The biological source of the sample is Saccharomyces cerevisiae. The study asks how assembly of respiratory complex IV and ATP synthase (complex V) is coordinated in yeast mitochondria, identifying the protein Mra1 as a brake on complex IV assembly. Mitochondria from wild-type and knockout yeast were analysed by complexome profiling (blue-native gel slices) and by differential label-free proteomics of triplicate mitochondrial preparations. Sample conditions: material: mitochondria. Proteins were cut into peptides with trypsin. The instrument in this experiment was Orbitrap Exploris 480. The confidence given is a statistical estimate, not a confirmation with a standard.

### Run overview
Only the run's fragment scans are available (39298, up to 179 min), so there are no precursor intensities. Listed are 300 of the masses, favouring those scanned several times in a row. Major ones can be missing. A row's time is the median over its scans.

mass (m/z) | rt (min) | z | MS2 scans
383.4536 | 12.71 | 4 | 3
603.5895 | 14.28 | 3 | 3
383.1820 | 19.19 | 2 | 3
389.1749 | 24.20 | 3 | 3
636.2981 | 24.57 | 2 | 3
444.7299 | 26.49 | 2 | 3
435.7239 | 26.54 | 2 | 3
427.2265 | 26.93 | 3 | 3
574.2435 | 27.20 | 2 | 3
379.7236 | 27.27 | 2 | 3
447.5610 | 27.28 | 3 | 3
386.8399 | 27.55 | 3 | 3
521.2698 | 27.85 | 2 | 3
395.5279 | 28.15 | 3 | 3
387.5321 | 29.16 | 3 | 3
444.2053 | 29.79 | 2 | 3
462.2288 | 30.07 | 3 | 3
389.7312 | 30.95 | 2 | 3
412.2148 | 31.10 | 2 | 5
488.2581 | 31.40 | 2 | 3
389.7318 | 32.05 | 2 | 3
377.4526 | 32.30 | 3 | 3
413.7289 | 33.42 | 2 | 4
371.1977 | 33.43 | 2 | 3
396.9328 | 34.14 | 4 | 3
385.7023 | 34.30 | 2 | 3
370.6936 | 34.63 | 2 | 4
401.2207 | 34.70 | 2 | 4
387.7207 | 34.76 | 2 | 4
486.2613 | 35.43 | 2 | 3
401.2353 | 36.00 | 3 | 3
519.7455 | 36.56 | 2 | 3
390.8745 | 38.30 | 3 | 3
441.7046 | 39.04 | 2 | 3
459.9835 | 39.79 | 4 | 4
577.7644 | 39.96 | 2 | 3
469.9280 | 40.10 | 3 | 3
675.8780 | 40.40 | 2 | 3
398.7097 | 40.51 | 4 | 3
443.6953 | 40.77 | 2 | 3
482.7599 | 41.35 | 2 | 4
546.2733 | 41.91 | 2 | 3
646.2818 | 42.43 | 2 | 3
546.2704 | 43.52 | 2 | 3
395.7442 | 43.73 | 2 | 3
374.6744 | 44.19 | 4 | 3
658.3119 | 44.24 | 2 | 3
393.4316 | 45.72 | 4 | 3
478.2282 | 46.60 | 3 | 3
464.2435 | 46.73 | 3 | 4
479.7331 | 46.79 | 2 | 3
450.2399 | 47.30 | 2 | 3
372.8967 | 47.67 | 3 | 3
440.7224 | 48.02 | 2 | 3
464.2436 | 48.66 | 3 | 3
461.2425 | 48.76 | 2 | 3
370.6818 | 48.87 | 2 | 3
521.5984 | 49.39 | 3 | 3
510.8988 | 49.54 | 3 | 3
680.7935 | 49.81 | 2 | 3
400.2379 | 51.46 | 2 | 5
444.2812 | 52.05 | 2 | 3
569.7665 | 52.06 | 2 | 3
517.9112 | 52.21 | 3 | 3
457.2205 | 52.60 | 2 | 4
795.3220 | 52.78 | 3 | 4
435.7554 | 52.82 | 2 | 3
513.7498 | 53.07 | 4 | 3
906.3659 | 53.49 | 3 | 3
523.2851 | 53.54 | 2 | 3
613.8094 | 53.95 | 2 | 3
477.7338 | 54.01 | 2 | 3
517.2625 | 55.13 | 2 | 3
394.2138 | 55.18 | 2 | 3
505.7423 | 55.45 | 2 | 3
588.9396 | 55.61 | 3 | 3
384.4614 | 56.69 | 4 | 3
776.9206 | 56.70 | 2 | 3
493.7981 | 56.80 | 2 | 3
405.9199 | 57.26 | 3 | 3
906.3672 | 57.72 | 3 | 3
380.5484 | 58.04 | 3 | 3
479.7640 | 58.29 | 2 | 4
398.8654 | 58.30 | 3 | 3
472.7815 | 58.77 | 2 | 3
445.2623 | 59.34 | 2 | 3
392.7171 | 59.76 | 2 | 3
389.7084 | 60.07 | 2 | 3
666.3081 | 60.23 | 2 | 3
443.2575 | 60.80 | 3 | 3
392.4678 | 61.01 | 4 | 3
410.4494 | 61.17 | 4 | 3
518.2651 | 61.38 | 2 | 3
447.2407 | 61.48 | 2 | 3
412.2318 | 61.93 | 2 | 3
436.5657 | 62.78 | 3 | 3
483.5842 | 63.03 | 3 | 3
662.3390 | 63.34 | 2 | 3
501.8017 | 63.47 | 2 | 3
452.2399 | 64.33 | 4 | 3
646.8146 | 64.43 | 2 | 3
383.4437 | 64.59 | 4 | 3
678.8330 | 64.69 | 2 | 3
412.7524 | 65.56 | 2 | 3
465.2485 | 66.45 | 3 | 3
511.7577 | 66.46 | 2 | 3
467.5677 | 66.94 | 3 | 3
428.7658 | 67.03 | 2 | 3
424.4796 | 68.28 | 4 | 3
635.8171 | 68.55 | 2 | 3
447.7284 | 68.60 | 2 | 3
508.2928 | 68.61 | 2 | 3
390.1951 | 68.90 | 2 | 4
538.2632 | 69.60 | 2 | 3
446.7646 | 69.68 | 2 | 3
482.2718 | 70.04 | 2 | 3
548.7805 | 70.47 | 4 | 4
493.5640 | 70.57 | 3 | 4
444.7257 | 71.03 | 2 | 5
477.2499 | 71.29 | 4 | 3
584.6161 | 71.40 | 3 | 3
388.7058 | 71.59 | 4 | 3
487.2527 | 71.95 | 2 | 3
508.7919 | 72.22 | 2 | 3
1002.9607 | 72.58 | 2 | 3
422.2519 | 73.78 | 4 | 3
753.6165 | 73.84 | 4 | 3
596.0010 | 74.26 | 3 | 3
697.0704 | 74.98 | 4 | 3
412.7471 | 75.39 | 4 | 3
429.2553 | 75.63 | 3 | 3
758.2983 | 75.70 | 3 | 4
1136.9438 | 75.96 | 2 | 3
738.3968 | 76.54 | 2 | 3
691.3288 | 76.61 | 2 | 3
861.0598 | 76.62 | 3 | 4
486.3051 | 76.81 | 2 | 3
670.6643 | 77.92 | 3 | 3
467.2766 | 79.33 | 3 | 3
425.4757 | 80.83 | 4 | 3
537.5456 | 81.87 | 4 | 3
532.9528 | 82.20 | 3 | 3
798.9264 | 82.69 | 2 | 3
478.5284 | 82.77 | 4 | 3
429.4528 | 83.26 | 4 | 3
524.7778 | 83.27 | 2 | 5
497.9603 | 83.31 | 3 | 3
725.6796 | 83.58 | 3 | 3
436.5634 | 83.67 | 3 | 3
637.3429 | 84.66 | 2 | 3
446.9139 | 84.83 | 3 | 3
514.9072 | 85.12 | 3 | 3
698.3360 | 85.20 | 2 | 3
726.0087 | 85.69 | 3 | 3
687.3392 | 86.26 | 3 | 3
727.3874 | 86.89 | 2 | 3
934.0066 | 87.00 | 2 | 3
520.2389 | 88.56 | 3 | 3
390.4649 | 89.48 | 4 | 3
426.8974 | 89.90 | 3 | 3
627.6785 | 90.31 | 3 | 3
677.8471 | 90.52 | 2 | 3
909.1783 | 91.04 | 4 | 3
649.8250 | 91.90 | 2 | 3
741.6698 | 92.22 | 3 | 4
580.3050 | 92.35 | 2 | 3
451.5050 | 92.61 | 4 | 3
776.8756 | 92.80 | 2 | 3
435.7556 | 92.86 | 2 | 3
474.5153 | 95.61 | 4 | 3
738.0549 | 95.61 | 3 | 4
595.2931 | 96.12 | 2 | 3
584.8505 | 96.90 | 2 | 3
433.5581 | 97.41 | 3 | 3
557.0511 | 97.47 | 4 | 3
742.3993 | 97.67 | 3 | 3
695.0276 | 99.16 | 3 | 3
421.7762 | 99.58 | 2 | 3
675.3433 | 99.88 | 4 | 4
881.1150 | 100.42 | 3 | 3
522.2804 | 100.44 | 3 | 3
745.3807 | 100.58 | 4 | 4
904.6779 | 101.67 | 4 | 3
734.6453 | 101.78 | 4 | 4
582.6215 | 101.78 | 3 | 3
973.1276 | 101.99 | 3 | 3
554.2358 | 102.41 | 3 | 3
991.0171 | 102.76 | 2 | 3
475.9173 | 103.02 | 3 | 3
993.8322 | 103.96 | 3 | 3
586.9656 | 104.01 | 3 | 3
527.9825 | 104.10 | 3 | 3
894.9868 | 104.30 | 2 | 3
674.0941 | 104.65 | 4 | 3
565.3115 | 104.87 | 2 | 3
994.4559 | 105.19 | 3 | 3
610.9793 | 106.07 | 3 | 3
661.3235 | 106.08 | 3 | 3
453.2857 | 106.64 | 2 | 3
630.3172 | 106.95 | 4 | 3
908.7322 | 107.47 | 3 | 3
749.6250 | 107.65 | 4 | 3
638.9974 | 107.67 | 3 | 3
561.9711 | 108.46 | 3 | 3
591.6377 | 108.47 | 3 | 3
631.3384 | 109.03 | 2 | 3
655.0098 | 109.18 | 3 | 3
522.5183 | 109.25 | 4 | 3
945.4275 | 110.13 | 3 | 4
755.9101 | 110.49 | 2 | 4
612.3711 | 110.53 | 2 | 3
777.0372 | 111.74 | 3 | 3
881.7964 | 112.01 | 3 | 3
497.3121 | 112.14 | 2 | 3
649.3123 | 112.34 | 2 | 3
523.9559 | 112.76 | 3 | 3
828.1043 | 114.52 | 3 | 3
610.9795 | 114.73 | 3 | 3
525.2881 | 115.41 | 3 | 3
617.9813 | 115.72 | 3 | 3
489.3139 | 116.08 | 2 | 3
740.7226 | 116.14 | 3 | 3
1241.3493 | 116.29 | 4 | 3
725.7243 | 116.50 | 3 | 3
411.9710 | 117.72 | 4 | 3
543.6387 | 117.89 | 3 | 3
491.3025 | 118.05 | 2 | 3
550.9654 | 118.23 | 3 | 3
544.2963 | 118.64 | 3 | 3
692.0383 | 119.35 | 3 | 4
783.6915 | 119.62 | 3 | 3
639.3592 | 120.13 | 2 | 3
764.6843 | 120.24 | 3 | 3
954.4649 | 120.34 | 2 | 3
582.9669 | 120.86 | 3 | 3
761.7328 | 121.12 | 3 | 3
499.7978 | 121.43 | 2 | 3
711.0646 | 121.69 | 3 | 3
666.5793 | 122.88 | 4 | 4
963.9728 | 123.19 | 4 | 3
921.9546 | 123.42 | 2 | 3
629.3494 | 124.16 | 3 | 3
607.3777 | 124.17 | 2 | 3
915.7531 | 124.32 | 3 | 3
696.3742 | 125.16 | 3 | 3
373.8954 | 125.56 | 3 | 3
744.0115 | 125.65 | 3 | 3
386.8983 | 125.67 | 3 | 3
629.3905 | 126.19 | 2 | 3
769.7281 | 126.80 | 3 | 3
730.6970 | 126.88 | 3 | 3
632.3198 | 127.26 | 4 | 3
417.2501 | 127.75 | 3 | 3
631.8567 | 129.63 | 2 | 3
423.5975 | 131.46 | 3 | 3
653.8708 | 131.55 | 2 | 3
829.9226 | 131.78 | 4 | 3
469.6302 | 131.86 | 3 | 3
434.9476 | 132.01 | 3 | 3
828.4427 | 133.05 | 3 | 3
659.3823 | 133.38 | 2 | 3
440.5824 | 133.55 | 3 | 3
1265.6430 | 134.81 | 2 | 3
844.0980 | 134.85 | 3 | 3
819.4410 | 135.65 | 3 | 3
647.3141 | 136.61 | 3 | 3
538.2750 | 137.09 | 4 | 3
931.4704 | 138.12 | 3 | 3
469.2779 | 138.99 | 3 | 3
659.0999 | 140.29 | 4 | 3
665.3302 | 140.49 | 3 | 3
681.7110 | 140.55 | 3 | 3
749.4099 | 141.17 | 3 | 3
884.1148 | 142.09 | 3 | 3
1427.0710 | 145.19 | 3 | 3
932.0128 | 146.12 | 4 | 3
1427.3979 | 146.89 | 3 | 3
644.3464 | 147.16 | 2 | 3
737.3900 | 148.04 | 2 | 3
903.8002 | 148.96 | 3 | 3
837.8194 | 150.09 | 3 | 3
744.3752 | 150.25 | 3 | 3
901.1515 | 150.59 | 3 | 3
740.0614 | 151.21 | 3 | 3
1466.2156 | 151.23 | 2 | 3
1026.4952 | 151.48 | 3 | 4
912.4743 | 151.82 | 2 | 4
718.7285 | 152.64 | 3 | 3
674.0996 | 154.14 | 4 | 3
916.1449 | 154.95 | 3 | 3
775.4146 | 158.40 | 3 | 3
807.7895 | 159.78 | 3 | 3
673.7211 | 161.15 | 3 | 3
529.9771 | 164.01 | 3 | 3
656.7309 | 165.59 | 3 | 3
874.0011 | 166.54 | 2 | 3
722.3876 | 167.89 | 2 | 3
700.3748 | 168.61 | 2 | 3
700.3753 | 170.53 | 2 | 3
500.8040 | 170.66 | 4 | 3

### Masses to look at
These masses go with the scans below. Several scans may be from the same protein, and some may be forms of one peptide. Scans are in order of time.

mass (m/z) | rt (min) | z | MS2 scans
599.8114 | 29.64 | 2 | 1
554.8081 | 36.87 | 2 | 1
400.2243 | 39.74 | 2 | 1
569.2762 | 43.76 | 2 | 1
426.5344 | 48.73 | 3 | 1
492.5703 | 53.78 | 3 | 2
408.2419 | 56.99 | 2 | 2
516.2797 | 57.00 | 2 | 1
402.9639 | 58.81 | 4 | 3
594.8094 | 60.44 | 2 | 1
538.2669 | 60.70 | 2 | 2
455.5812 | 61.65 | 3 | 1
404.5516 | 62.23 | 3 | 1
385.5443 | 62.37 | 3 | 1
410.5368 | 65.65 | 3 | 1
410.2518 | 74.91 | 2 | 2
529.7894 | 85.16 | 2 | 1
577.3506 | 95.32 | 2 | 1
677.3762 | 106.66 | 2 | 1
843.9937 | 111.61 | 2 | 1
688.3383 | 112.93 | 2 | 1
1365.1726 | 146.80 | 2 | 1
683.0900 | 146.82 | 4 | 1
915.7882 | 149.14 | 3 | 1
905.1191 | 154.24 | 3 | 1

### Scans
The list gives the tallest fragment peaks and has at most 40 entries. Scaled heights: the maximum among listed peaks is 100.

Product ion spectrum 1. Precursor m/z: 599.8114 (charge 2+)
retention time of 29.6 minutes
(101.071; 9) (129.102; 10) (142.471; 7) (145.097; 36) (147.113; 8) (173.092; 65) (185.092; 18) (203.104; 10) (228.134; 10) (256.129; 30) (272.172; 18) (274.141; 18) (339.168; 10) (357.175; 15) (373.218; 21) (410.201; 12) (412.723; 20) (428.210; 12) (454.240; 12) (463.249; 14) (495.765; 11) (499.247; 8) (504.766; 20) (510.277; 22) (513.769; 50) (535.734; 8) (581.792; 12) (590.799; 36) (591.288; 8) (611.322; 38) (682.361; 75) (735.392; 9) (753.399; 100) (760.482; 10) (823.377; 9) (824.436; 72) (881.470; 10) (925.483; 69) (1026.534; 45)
Matched peaks: y2 +PR 272.172 | y3 +T 373.218 | y4 +H 510.277 | y5 +T 611.322 | y6 +A 682.361 | y7 +A 753.399 | y8 +A 824.436 | y8++ 412.723 | y9 +T 925.483 | y9++ 463.249 | y10 +T 1026.534 | y10++ 513.769 | b2 +TA 173.092 | b3 +T 274.141 | y7-H2O 735.392 | y9-H2O++ 454.240 | y10-H2O++ 504.766 | b3-H2O 256.129 | b4-H2O 357.175 | b5-H2O 428.210 | b6-H2O 499.247 | a2 145.097 | int(TT-H2O) 185.092 | int(TT) 203.104
Ranking:
- TATTAAATHTPR (confident, 99%)
Source protein: Succinate dehydrogenase [ubiquinone] iron-sulfur subunit, mitochondrial (SDH2, P21801)

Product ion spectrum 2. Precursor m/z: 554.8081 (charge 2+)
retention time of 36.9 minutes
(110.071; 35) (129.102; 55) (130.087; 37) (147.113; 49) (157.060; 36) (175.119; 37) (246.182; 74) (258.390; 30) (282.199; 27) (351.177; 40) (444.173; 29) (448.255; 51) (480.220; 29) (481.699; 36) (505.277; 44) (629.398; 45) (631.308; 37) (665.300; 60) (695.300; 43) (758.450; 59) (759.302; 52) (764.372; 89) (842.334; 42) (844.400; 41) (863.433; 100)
Matched peaks: y1 +K 147.113 | y2 +V 246.182 | y7 629.398 | y8 +E 758.450 | y9++ +H 448.255 | y11++ +GG 505.277 | b4 351.177 | b5 +E 480.220 | b8 +GAG 665.300 | b9 +V 764.372 | b10 +V 863.433 | y1-NH3 130.087 | a2 129.102 | imm(H) 110.071
Ranking:
- VGGHEGAGVVVK (confident, 99%)
Source protein: Alcohol dehydrogenase 3, mitochondrial (ADH3, P07246)

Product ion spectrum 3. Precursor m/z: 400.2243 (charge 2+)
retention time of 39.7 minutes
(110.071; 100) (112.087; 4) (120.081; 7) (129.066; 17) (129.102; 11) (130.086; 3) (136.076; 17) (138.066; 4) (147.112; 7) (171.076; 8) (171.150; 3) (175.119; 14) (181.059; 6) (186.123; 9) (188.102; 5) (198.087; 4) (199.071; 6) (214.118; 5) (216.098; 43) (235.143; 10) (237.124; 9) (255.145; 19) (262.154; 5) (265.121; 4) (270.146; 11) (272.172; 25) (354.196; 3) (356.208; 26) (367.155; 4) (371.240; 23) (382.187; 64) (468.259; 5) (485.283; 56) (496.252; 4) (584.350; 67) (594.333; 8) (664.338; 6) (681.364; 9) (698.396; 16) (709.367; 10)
Matched peaks: y1 +R 175.119 | y2 +P 272.172 | y3 +V 371.240 | y4 +N 485.283 | y5 +V 584.350 | y6 +N 698.396 | b2 +TN 216.098 | y2-NH3 255.145 | y4-NH3 468.259 | y6-NH3 681.364 | b2-H2O 198.087 | b2-NH3 199.071 | a2 188.102 | int(NV-CO) 186.123 | int(NV) 214.118 | imm(R-NH3) 112.087
Ranking:
- TNVNVPR (confident, 99%)
Source protein: Uncharacterized protein YKL023C-A (YKL023C-A, Q2V2P3)

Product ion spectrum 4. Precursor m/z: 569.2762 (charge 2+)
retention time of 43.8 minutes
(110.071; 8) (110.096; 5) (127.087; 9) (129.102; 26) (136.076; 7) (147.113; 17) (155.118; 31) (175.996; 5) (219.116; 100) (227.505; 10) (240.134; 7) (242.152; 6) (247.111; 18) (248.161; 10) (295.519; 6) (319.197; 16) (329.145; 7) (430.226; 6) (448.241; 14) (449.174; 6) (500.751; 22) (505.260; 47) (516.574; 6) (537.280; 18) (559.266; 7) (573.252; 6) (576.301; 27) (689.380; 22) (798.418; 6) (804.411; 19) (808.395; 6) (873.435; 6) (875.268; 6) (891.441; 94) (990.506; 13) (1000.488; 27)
Matched peaks: y1 +K 147.113 | y2 +T 248.161 | y3 +A 319.197 | y4 +E 448.241 | y5 +Q 576.301 | y6 +I 689.380 | y7 +D 804.411 | y8 +S 891.441 | y9 +V 990.506 | b2 +M(+15.99)V 247.111 | b4 +SD 449.174 | y1-H2O 129.102 | y4-H2O 430.226 | y5-NH3 559.266 | y8-H2O 873.435 | a2 219.116 | prec-CH4SO++ 537.280 | int(IQ) 242.152 | int(QEA) 329.145
Ranking:
- M(+15.99)VSDIQEATK (confident, 99%)
Source protein: Alcohol dehydrogenase 3, mitochondrial (ADH3, P07246)

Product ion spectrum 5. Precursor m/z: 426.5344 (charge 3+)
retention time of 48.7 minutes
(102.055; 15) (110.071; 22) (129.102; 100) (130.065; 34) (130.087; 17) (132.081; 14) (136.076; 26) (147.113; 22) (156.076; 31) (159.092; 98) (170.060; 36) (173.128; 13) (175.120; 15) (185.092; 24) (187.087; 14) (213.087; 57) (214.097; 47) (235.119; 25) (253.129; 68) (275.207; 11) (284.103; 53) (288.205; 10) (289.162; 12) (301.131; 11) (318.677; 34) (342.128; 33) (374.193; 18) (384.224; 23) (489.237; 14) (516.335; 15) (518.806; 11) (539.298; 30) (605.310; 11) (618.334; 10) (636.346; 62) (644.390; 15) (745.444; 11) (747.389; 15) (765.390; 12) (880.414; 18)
Matched peaks: y1 +H 156.076 | y2 +P 253.129 | y5 +SAK 539.298 | y6 +P 636.346 | y6++ 318.677 | y7 +E 765.390 | y8 +D 880.414 | y9++ +P 489.237 | b2 +WN 301.131 | y2-H2O 235.119 | y6-H2O 618.334 | y7-H2O++ 374.193 | b2-NH3 284.103 | int(PS) 185.092 | int(PD) 213.087 | int(PDE) 342.128 | int(PSAK) 384.224 | imm(E) 102.055 | imm(H) 110.071 | imm(W) 159.092
Ranking:
- WNPDEPSAKPH (confident, 99%)
Source protein: Succinate dehydrogenase [ubiquinone] iron-sulfur subunit, mitochondrial (SDH2, P21801)

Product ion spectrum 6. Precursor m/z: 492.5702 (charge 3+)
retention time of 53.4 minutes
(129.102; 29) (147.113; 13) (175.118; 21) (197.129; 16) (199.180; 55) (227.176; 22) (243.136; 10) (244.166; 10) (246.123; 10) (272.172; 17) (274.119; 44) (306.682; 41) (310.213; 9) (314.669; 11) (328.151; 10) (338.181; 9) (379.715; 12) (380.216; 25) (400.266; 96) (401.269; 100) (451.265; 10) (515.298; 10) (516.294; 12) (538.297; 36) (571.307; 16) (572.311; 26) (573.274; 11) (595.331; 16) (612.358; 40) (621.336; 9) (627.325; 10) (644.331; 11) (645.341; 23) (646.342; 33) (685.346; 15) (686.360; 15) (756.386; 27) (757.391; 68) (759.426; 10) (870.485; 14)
Matched peaks: y1 +R 175.118 | y2 +Y 338.181 | y3 +L 451.265 | y4 +S 538.297 | y5-CH4SO 621.336 | b5-NH3 573.274
Ranking:
- KAM(+31.99)LNNSM(+15.99)SLYR (tentative, 40%)
- something unlisted (tentative, 60%)
Source protein: Succinate dehydrogenase [ubiquinone] iron-sulfur subunit, mitochondrial (SDH2, P21801), if the peptide is right

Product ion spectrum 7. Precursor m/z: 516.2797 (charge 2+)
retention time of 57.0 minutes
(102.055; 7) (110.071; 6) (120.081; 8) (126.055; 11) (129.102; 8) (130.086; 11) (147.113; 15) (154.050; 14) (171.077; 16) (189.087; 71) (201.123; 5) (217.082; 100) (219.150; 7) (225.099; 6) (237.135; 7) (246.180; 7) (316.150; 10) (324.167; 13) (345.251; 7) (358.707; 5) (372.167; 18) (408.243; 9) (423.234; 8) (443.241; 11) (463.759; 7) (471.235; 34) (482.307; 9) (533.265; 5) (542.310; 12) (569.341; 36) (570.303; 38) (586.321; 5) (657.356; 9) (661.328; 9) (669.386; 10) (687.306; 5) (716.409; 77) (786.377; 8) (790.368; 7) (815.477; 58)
Matched peaks: y1 +K 147.113 | y2 +V 246.180 | y3 +V 345.251 | y4 +H 482.307 | y5 +S 569.341 | y6 +F 716.409 | y6++ 358.707 | y7 +V 815.477 | y7++ 408.243 | b2 +SE 217.082 | b3 +V 316.150 | b6 +FSH 687.306 | b7 +V 786.377 | y1-H2O 129.102 | y1-NH3 130.086 | y8-H2O++ 463.759 | a2 189.087 | int(SH) 225.099 | int(HV) 237.135 | int(SHV) 324.167 | int(FSH) 372.167 | int(SHVV) 423.234 | int(VFSH) 471.235 | imm(E) 102.055 | imm(H) 110.071 | imm(F) 120.081
Ranking:
- SEVFSHVVK (confident, 99%)
Source protein: Alcohol dehydrogenase 3, mitochondrial (ADH3, P07246)

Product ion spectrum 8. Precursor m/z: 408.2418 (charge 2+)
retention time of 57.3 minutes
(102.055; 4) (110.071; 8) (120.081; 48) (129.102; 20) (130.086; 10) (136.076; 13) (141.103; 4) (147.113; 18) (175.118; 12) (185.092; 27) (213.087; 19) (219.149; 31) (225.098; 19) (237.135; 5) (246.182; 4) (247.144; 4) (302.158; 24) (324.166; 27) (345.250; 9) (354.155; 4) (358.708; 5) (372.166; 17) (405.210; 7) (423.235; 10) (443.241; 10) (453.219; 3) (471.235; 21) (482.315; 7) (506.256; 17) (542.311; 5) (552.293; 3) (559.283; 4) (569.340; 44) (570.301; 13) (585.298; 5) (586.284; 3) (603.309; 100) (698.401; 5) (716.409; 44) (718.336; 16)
Relative to scan 7, the neutral mass is about 216.08 Da lighter. The peaks in common include that scan's y1, y2, y3, y5, y6 and y6++. Moved by the same mass: scan 7's b6 to 471.235 (b4 here), b7 to 570.301 (b5 here).
Matched peaks: y1 +K 147.113 | y2 +V 246.182 | y3 +V 345.250 | y5 +SH 569.340 | y6 +F 716.409 | y6++ 358.708 | b2 +VF 247.144 | b4 +SH 471.235 | b5 +V 570.301 | y1-H2O 129.102 | y1-NH3 130.086 | y6-H2O 698.401 | b4-H2O 453.219 | b5-H2O 552.293 | a2 219.149 | a4 443.241 | a5 542.311 | int(SH) 225.098 | int(HV) 237.135 | int(SHV) 324.166 | int(FSH-H2O) 354.155 | int(FSH) 372.166 | int(SHVV) 423.235 | imm(H) 110.071 | imm(F) 120.081
Ranking:
- VFSHVVK (confident, 99%)
Source protein: Alcohol dehydrogenase 3, mitochondrial (ADH3, P07246)

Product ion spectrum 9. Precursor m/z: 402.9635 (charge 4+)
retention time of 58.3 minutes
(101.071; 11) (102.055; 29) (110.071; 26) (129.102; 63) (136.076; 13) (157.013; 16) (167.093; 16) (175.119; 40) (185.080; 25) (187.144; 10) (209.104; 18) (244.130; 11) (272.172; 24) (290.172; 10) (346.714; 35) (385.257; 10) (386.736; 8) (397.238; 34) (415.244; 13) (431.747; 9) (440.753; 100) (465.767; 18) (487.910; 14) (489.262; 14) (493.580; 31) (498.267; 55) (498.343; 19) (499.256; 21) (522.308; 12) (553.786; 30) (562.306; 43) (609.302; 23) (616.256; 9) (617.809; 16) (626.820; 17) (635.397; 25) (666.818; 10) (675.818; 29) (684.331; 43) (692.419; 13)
Matched peaks: y1 +R 175.119 | y4++ +TFR 290.172 | y5 +L 692.419 | y5++ 346.714 | y6++ +T 397.238 | y7++ +S 440.753 | y8++ +D 498.267 | y10++ +EQ 626.820 | y11++ +D 684.331 | y12+++ +K 499.256 | y7-H2O++ 431.747 | y8-H2O++ 489.262 | y9-NH3++ 553.786 | y10-H2O++ 617.809 | y11-NH3++ 675.818 | int(KD) 244.130 | imm(Q) 101.071 | imm(E) 102.055
Ranking:
- IKDEQDSTLTFRR (confident, 99%)
Source protein: Succinate dehydrogenase [ubiquinone] iron-sulfur subunit, mitochondrial (SDH2, P21801)

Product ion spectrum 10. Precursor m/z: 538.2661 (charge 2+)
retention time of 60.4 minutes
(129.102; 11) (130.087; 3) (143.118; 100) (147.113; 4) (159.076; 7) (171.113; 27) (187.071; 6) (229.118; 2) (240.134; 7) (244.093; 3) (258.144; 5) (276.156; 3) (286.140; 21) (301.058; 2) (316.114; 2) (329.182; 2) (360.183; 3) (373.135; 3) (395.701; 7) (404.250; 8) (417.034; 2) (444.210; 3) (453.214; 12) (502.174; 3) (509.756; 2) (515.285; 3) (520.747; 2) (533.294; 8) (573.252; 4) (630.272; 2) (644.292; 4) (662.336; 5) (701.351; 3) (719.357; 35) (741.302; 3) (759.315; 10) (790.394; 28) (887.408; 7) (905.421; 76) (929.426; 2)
Matched peaks: y1 +K 147.113 | y2 +E 276.156 | y3 +K 404.250 | y4 +E 533.294 | y5 +E 662.336 | y6 +G 719.357 | y6++ 360.183 | y7 +A 790.394 | y7++ 395.701 | y8 +D 905.421 | y8++ 453.214 | y9++ +I 509.756 | b2 +GI 171.113 | b3 +D 286.140 | b9 929.426 | y1-H2O 129.102 | y1-NH3 130.087 | y4-H2O 515.285 | y6-H2O 701.351 | y8-H2O 887.408 | y8-H2O++ 444.210 | a2 143.118 | a3 258.144 | int(DA-CO) 159.076 | int(DA) 187.071 | int(ID) 229.118 | int(DAG) 244.093 | int(GEE) 316.114 | int(DAGE) 373.135
Ranking:
- GIDAGEEKEK (confident, 99%)
Source protein: Alcohol dehydrogenase 3, mitochondrial (ADH3, P07246)

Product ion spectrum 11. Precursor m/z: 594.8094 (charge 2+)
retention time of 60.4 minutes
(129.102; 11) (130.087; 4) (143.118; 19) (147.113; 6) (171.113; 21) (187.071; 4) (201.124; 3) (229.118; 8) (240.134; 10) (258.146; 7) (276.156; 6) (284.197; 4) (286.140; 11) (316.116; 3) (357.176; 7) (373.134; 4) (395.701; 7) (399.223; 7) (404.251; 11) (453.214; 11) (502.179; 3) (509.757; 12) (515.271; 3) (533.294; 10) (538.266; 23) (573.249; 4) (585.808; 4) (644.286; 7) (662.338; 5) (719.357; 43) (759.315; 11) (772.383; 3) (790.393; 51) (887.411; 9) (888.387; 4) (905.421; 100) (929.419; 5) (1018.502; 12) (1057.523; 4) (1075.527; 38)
Against scan 10, the neutral mass is about 113.09 Da heavier. Shared peaks include that scan's y4, y5, y6, y7, y7++, y8, y8++ and y9++. Shifted by that mass: that scan's b2 to 284.197 (b3 here), b3 to 399.223 (b4 here).
Matched peaks: y1 +K 147.113 | y2 +E 276.156 | y3 +K 404.251 | y4 +E 533.294 | y5 +E 662.338 | y6 +G 719.357 | y7 +A 790.393 | y7++ 395.701 | y8 +D 905.421 | y8++ 453.214 | y9 +I 1018.502 | y9++ 509.757 | y10 +G 1075.527 | y10++ 538.266 | b2 +LG 171.113 | b3 +I 284.197 | b4 +D 399.223 | y1-H2O 129.102 | y1-NH3 130.087 | y2-H2O 258.146 | y7-H2O 772.383 | y8-H2O 887.411 | y8-NH3 888.387 | y10-H2O 1057.523 | a2 143.118 | prec-H2O++ 585.808 | int(DA) 187.071 | int(ID-CO) 201.124 | int(ID) 229.118 | int(GID) 286.140 | int(GEE) 316.116 | int(GIDA) 357.176 | int(DAGE) 373.134
Ranking:
- LGIDAGEEKEK (confident, 99%)
Source protein: Alcohol dehydrogenase 3, mitochondrial (ADH3, P07246)

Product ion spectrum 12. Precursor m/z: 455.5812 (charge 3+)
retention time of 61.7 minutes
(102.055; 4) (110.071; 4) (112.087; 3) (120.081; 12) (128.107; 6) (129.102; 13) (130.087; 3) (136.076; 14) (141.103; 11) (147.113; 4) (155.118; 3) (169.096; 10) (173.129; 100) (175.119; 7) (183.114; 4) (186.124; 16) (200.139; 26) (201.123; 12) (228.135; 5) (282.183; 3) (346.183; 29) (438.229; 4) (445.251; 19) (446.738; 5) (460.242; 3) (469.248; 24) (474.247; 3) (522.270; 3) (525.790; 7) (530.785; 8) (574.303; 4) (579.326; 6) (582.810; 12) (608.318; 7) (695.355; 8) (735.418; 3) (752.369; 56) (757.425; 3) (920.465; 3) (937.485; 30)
Matched peaks: y1 +R 175.119 | y3 +GN 346.183 | y4 +V 445.251 | y5 +Y 608.318 | y6 +S 695.355 | y7 +G 752.369 | y8 +K(+57.02) 937.485 | y8++ 469.248 | y9++ +I 525.790 | y10++ +N 582.810 | b2 +SI 201.123 | b7 757.425 | y8-NH3 920.465 | y8-H2O++ 460.242 | y10-NH3++ 574.303 | b2-H2O 183.114 | a2 173.129 | int(IN-CO) 200.139 | int(IN) 228.135 | imm(R-NH3) 112.087 | imm(Y) 136.076
Ranking:
- SINIK(+57.02)GSYVGNR (fairly confident, 90%)
Source protein: Alcohol dehydrogenase 3, mitochondrial (ADH3, P07246)

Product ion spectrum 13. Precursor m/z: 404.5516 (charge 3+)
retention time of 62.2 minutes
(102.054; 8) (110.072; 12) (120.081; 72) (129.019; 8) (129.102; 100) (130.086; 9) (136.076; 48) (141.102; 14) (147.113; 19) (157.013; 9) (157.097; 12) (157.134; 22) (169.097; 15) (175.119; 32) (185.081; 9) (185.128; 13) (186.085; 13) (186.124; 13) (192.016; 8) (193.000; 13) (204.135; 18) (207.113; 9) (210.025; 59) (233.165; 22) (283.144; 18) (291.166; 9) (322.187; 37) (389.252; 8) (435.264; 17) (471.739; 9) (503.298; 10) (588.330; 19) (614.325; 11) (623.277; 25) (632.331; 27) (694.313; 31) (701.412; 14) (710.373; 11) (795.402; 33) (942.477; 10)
Matched peaks: y1 +K 147.113 | y2 +G 204.135 | y3 +K(+57.02) 389.252 | y4 +N 503.298 | y5 +E 632.331 | y6 +Y 795.402 | y7 +F 942.477 | y7++ 471.739 | b2 +GV 157.097 | y1-NH3 130.086 | y2-H2O 186.124 | y5-H2O 614.325 | a2 129.102 | imm(E) 102.054 | imm(F) 120.081 | imm(Y) 136.076
Ranking:
- GVIFYENK(+57.02)GK (fairly confident, 90%)
Source protein: Alcohol dehydrogenase 3, mitochondrial (ADH3, P07246)

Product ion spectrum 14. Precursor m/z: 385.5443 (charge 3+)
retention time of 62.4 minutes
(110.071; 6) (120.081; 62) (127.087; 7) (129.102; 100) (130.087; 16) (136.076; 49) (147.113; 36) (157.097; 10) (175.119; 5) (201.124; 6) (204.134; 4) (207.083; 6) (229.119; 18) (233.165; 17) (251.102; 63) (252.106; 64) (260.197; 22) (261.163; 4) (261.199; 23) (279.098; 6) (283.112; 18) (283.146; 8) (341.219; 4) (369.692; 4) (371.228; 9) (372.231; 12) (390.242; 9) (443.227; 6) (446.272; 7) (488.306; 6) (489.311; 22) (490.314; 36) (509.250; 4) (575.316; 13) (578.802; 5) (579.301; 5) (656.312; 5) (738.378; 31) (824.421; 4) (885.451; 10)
Against scan 13, this peptide measures about 57.02 Da lighter. The peaks in common include that scan's b2, y1 and y2. Moved by the same mass, divided by the ion's charge: scan 13's y4 to 446.272, y5 to 575.316, y6 to 738.378, y7 to 885.451, y7++ to 443.227.
Matched peaks: y1 +K 147.113 | y2 +G 204.134 | y4 +NK 446.272 | y5 +E 575.316 | y6 +Y 738.378 | y6++ 369.692 | y7 +F 885.451 | y7++ 443.227 | b2 +GV 157.097 | y1-NH3 130.087 | a2 129.102 | imm(F) 120.081 | imm(Y) 136.076
Ranking:
- GVIFYENKGK (confident, 99%)
Source protein: Alcohol dehydrogenase 3, mitochondrial (ADH3, P07246)

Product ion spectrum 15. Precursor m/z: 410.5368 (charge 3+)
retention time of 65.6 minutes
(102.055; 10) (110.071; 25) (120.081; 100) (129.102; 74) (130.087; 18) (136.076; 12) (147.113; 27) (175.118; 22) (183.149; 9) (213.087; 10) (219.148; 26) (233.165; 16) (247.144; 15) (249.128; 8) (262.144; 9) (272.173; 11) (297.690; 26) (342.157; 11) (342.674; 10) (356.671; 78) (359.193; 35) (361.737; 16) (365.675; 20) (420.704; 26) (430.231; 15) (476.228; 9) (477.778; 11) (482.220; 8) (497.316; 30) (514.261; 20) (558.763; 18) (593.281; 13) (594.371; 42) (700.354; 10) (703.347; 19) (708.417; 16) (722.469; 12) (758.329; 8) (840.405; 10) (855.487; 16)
Matched peaks: y1 +K 147.113 | y2 +D 262.144 | y3 +P 359.193 | y4 +A 430.231 | y6 +C(+57.02)I 703.347 | y7 +H 840.405 | y7++ 420.704 | y9++ +FE 558.763 | y1-H2O 129.102 | y1-NH3 130.087 | y8-H2O++ 476.228 | a2 233.165 | int(HC(+57.02)IA) 482.220 | imm(E) 102.055 | imm(H) 110.071 | imm(F) 120.081
Ranking:
- LFEHC(+57.02)IAPDK (confident, 99%)
Source protein: Protein SOM1, mitochondrial (SOM1, Q05676)

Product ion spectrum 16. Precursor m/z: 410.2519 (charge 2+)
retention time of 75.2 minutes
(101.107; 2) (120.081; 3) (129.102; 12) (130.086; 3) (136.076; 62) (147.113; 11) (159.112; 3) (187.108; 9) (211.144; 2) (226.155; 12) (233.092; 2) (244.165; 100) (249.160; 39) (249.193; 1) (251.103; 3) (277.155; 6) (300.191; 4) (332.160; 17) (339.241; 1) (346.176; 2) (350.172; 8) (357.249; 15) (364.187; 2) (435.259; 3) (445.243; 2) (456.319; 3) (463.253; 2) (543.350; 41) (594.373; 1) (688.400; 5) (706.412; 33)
Matched peaks: y1 +K 147.113 | y2 +P 244.165 | y3 +L 357.249 | y4 +V 456.319 | y5 +S 543.350 | y6 +Y 706.412 | b2 +IY 277.155 | b3 +S 364.187 | b4 +V 463.253 | y1-H2O 129.102 | y1-NH3 130.086 | y2-H2O 226.155 | y3-H2O 339.241 | y6-H2O 688.400 | b3-H2O 346.176 | b4-H2O 445.243 | a2 249.160 | a4 435.259 | int(SV-CO) 159.112 | int(SV) 187.108 | int(LP) 211.144 | int(YS-H2O) 233.092 | int(YS) 251.103 | int(SVL) 300.191 | int(YSV-H2O) 332.160 | int(YSV) 350.172 | imm(K) 101.107 | imm(Y) 136.076
Ranking:
- IYSVLPK (confident, 99%)
Source protein: Mitochondrial phosphate carrier protein 2 (PIC2, P40035)

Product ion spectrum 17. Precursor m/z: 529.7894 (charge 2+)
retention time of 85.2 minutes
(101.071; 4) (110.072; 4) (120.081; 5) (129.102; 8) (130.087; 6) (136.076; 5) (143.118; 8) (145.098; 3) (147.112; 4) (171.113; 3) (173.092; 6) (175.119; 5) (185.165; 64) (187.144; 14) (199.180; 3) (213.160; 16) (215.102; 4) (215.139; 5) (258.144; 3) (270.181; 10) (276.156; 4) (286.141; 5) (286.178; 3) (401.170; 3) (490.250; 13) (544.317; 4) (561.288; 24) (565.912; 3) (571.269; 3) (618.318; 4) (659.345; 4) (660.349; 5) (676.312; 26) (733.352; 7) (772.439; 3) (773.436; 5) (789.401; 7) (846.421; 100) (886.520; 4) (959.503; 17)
Matched peaks: y1 +K 147.112 | y4 +GE(+14.02)E(+14.02) 490.250 | y5 +A 561.288 | y6 +D 676.312 | y7 +I 789.401 | y8 +G 846.421 | y9 +L 959.503 | b2 +VL 213.160 | b3 +G 270.181 | y1-H2O 129.102 | y1-NH3 130.087 | a2 185.165 | int(LG-CO) 143.118 | int(LG) 171.113 | int(GID) 286.141
Ranking:
- VLGIDAGE(+14.02)E(+14.02)K (fairly confident, 85%)
- something unlisted (doubtful, 15%)
Source protein: Alcohol dehydrogenase 3, mitochondrial (ADH3, P07246)

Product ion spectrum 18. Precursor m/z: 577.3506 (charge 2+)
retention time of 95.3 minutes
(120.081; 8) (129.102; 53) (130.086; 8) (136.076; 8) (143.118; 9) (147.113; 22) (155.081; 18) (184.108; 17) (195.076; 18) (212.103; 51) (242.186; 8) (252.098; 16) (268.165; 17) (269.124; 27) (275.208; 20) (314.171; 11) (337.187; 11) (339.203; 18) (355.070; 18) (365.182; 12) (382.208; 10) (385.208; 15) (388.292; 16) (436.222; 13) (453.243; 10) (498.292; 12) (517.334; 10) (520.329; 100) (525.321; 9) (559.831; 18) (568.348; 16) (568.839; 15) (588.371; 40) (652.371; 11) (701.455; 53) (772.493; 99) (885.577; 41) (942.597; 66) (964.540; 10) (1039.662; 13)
Matched peaks: y1 +K 147.113 | y2 +K 275.208 | y3 +I 388.292 | y4 +E 517.334 | y5 +A 588.371 | y6 +I 701.455 | y7 +A 772.493 | y8 +L 885.577 | y9 +G 942.597 | y10++ +P 520.329 | b2 +NP 212.103 | b3 +G 269.124 | b4 +L 382.208 | b5 +A 453.243 | y1-H2O 129.102 | y1-NH3 130.086 | b2-NH3 195.076 | b3-NH3 252.098 | b4-NH3 365.182 | b5-NH3 436.222 | a2 184.108 | prec-H2O++ 568.348 | prec-NH3++ 568.839 | int(PG) 155.081 | int(IK) 242.186 | int(PGL) 268.165 | int(IAE) 314.171 | int(PGLA) 339.203 | int(AIAE) 385.208
Ranking:
- NPGLAIAEIKK (confident, 99%)
Source protein: Succinate dehydrogenase [ubiquinone] iron-sulfur subunit, mitochondrial (SDH2, P21801)

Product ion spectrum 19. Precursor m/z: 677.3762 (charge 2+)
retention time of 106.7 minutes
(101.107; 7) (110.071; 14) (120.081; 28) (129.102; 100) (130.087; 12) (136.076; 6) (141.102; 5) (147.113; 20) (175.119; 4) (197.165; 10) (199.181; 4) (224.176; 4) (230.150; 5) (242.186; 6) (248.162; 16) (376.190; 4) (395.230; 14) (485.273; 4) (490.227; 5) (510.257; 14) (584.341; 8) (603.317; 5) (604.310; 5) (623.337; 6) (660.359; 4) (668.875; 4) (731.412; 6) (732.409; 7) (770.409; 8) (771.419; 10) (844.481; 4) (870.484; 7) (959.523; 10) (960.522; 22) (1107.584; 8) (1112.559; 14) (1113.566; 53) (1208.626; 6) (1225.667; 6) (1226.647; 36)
Matched peaks: y1 +K 147.113 | y2 +T 248.162 | y3 +F 395.230 | y4 +D 510.257 | y5 +I 623.337 | y6 +F 770.409 | y10 1112.559 | y11 +L 1225.667 | b2 +KL 242.186 | b5 +GGE 485.273 | b6 +V 584.341 | b7 +F 731.412 | b8 +I 844.481 | b9 +D 959.523 | y1-H2O 129.102 | y1-NH3 130.087 | y2-H2O 230.150 | y11-NH3 1208.626 | b2-H2O 224.176 | a1 101.107 | int(EVF) 376.190 | imm(F) 120.081
Ranking:
- KLGGEVFIDFTK (confident, 99%)
Source protein: Alcohol dehydrogenase 3, mitochondrial (ADH3, P07246)

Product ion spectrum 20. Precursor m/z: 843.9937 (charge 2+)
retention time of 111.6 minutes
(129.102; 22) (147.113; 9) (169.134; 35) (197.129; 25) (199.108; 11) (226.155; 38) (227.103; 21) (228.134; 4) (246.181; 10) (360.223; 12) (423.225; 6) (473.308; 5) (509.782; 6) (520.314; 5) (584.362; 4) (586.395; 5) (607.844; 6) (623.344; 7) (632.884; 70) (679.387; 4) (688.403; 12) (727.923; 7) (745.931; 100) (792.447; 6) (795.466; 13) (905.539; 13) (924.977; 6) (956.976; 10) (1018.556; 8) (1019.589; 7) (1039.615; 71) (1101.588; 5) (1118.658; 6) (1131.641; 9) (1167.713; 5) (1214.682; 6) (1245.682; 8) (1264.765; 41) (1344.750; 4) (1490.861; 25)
Matched peaks: y1 +K 147.113 | y2 +V 246.181 | y3 +N 360.223 | y4 +I 473.308 | y5 +L 586.395 | y9 1039.615 | y9++ 520.314 | y10 +K 1167.713 | y10++ 584.362 | y11 +P 1264.765 | y11++ 632.884 | y13 +PE 1490.861 | y13++ 745.931 | y14++ +V 795.466 | b2 +PV 197.129 | b4 +PE 423.225 | b10 1101.588 | b11 +L 1214.682 | b11++ 607.844 | y1-H2O 129.102 | y12-H2O++ 688.403 | a2 169.134 | int(PE-CO) 199.108 | int(PK) 226.155 | int(PE) 227.103 | int(IN) 228.134
Ranking:
- PVPEPKPNEILINVK (confident, 99%)
Source protein: Alcohol dehydrogenase 3, mitochondrial (ADH3, P07246)

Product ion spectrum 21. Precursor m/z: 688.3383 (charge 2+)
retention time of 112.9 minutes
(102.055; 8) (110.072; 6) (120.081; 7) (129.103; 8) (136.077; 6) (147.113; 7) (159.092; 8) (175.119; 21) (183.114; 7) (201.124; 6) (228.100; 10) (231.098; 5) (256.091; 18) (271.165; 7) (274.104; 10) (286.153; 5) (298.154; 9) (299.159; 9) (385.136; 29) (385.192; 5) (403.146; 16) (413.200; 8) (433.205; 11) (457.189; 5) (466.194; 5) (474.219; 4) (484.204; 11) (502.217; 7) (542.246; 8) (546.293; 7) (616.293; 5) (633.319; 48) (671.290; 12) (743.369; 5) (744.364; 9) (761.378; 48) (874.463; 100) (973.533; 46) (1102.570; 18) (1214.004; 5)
Matched peaks: y1 +R 175.119 | y3 +E(+14.02)D 433.205 | y4 +I 546.293 | y5 +S 633.319 | y6 +Q 761.378 | y7 +L 874.463 | y8 +V 973.533 | y9 +E 1102.570 | b3 +DGT 274.104 | b4 +E 403.146 | b5 +V 502.217 | y5-NH3 616.293 | b3-H2O 256.091 | b4-H2O 385.136 | b5-H2O 484.204 | a5 474.219 | int(SI-H2O) 183.114 | int(SI) 201.124 | int(TE) 231.098 | imm(E) 102.055
Ranking:
- DGTEVLQSIE(+14.02)DR (tentative, 55%)
- DGTEVLQSIED(+14.02)R (doubtful, 30%)
Source protein: Succinate dehydrogenase [ubiquinone] iron-sulfur subunit, mitochondrial (SDH2, P21801)

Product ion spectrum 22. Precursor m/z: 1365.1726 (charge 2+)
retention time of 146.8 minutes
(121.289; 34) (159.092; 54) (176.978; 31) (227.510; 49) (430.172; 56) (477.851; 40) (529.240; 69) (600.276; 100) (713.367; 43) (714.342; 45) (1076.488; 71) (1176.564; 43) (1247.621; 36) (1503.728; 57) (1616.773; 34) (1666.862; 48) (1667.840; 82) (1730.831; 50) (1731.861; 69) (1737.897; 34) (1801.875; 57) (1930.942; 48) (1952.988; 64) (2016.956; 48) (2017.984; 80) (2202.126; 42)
Matched peaks: y9 1076.488 | y14 1503.728 | y17 +GGL 1730.831 | y18 +A 1801.875 | y21 +SGA 2016.956 | b4 430.172 | b5 +V 529.240 | b6 +A 600.276 | b7 +I 713.367 | y17-CH4SO 1666.862 | y18-CH4SO 1737.897 | y21-CH4SO 1952.988 | imm(W) 159.092
Ranking:
- AGDWVAISGAAGGLGSLAVQYATAM(+15.99)GYR (fairly confident, 90%)
Source protein: Alcohol dehydrogenase 3, mitochondrial (ADH3, P07246)

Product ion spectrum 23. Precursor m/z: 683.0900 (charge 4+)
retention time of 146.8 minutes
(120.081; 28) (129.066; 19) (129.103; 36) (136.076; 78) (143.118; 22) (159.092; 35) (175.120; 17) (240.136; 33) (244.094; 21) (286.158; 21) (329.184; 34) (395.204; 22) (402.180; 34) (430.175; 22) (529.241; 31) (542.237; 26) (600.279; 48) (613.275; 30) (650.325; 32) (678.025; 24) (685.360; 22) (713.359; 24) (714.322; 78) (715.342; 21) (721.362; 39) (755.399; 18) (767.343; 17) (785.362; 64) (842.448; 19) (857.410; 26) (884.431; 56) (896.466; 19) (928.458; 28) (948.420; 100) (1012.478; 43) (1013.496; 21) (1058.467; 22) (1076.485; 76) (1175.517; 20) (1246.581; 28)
The same neutral mass as scan 22, in a different charge state and at about the same time. Shared peaks include that scan's b4, b5, b6, b7 and y9.
Matched peaks: y1 +R 175.120 | y3 +GY 395.204 | y4 +M(+15.99) 542.237 | y5 +A 613.275 | y6 +T 714.322 | y7 +A 785.362 | y8 +Y 948.420 | y9 +Q 1076.485 | y11 +AV 1246.581 | b2 +AG 129.066 | b3 +D 244.094 | b4 +W 430.175 | b5 +V 529.241 | b6 +A 600.279 | b7 +I 713.359 | b9 +SG 857.410 | b10 +A 928.458 | y6-CH4SO 650.325 | y7-CH4SO 721.362 | y7-H2O 767.343 | y8-CH4SO 884.431 | y9-H2O 1058.467 | y13-NH3++ 715.342 | a4 402.180 | int(WV) 286.158 | int(AISG) 329.184 | imm(Y) 136.076 | imm(W) 159.092
Ranking:
- AGDWVAISGAAGGLGSLAVQYATAM(+15.99)GYR (confident, 99%)
Source protein: Alcohol dehydrogenase 3, mitochondrial (ADH3, P07246)

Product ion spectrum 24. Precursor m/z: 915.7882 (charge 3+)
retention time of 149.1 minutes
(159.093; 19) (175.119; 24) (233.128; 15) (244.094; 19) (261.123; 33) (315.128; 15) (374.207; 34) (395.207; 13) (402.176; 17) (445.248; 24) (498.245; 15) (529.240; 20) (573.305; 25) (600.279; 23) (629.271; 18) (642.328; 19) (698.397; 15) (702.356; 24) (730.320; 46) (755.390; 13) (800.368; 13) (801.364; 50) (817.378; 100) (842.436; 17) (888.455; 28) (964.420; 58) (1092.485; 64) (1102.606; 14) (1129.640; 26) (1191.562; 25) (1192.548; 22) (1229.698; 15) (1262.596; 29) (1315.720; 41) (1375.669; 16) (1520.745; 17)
Matched peaks: y1 +R 175.119 | y3 +GY 395.207 | y5 +AM(+31.99) 629.271 | y6 +T 730.320 | y7 +A 801.364 | y8 +Y 964.420 | y9 +Q 1092.485 | y10 +V 1191.562 | y11 +A 1262.596 | y12 +L 1375.669 | b3 +AGD 244.094 | b5 +WV 529.240 | b6 +A 600.279 | imm(W) 159.093
Ranking:
- AGDWVAISGAAGGLGSLAVQYATAM(+31.99)GYR (tentative, 40%)
- something unlisted (tentative, 60%)
Source protein: Alcohol dehydrogenase 3, mitochondrial (ADH3, P07246), if the peptide is right

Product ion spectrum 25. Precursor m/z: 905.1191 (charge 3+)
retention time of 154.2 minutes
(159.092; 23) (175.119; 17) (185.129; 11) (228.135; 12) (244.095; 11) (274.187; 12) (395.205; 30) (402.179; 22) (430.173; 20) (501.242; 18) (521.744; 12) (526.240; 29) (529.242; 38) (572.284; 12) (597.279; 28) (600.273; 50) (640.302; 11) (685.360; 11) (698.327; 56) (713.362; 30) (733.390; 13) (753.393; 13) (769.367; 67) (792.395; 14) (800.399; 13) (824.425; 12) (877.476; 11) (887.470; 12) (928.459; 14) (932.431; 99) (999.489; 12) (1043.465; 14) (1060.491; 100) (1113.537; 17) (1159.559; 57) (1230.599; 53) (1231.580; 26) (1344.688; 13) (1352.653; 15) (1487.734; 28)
Relative to scan 22, this peptide measures about 16.00 Da lighter. The peaks in common include scan 22's b4, b5, b6 and b7. Shifted by that mass: scan 22's y9 to 1060.491, y14 to 1487.734.
Matched peaks: y1 +R 175.119 | y3 +GY 395.205 | y4 +M 526.240 | y5 +A 597.279 | y6 +T 698.327 | y7 +A 769.367 | y8 +Y 932.431 | y9 +Q 1060.491 | y10 +V 1159.559 | y11 +A 1230.599 | y14 +GSL 1487.734 | b3 +AGD 244.095 | b4 +W 430.173 | b5 +V 529.242 | b6 +A 600.273 | b7 +I 713.362 | b8 +S 800.399 | b10 +GA 928.459 | b11 +A 999.489 | b13 +GG 1113.537 | y9-NH3 1043.465 | y9-H2O++ 521.744 | y15-NH3++ 792.395 | b16-H2O 1352.653 | a4 402.179 | a6 572.284 | int(AI) 185.129 | int(VQ) 228.135 | imm(W) 159.092
Ranking:
- AGDWVAISGAAGGLGSLAVQYATAMGYR (confident, 99%)
Source protein: Alcohol dehydrogenase 3, mitochondrial (ADH3, P07246)

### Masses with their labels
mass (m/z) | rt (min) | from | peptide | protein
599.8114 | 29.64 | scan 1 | TATTAAATHTPR | SDH2
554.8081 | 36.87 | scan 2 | VGGHEGAGVVVK | ADH3
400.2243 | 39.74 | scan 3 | TNVNVPR | YKL023C-A
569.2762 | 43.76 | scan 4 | M(+15.99)VSDIQEATK | ADH3
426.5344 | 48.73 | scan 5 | WNPDEPSAKPH | SDH2
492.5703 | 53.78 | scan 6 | KAM(+31.99)LNNSM(+15.99)SLYR (only a guess) | SDH2, if the peptide is right
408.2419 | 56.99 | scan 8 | VFSHVVK | ADH3
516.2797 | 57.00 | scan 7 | SEVFSHVVK | ADH3
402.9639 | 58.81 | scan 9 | IKDEQDSTLTFRR | SDH2
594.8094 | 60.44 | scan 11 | LGIDAGEEKEK | ADH3
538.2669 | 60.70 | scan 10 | GIDAGEEKEK | ADH3
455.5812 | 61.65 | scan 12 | SINIK(+57.02)GSYVGNR | ADH3
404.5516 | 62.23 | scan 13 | GVIFYENK(+57.02)GK | ADH3
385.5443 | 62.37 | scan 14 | GVIFYENKGK | ADH3
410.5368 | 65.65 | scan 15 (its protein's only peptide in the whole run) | LFEHC(+57.02)IAPDK | SOM1 (rests on one peptide)
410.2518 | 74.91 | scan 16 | IYSVLPK | PIC2
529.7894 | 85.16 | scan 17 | VLGIDAGE(+14.02)E(+14.02)K | ADH3
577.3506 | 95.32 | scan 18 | NPGLAIAEIKK | SDH2
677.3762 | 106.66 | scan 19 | KLGGEVFIDFTK | ADH3
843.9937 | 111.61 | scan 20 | PVPEPKPNEILINVK | ADH3
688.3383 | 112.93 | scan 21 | DGTEVLQSIE(+14.02)DR (site uncertain) | SDH2
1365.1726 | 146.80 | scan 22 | AGDWVAISGAAGGLGSLAVQYATAM(+15.99)GYR | ADH3
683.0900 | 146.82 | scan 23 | AGDWVAISGAAGGLGSLAVQYATAM(+15.99)GYR | ADH3
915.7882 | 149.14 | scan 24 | AGDWVAISGAAGGLGSLAVQYATAM(+31.99)GYR (only a guess) | ADH3, if the peptide is right
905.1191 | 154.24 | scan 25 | AGDWVAISGAAGGLGSLAVQYATAMGYR | ADH3

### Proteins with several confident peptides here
- Scans 1, 5, 9, 18 and 21: 5 peptides of Succinate dehydrogenase [ubiquinone] iron-sulfur subunit, mitochondrial (SDH2, P21801). These scans cover residues 21-32, 41-51, 73-85, 159-170 and 251-261 of its 266 residues. Scan 6 may belong here too.
- Scans 2, 4, 7, 8, 10, 11, 12, 13, 14, 17, 19, 20, 22, 23 and 25: 12 peptides of Alcohol dehydrogenase 3, mitochondrial (ADH3, P07246). These scans cover residues 36-45, 52-66, 91-102, 197-236, 240-251, 255-264 and 306-326 of its 375 residues. Scan 24 may belong here too.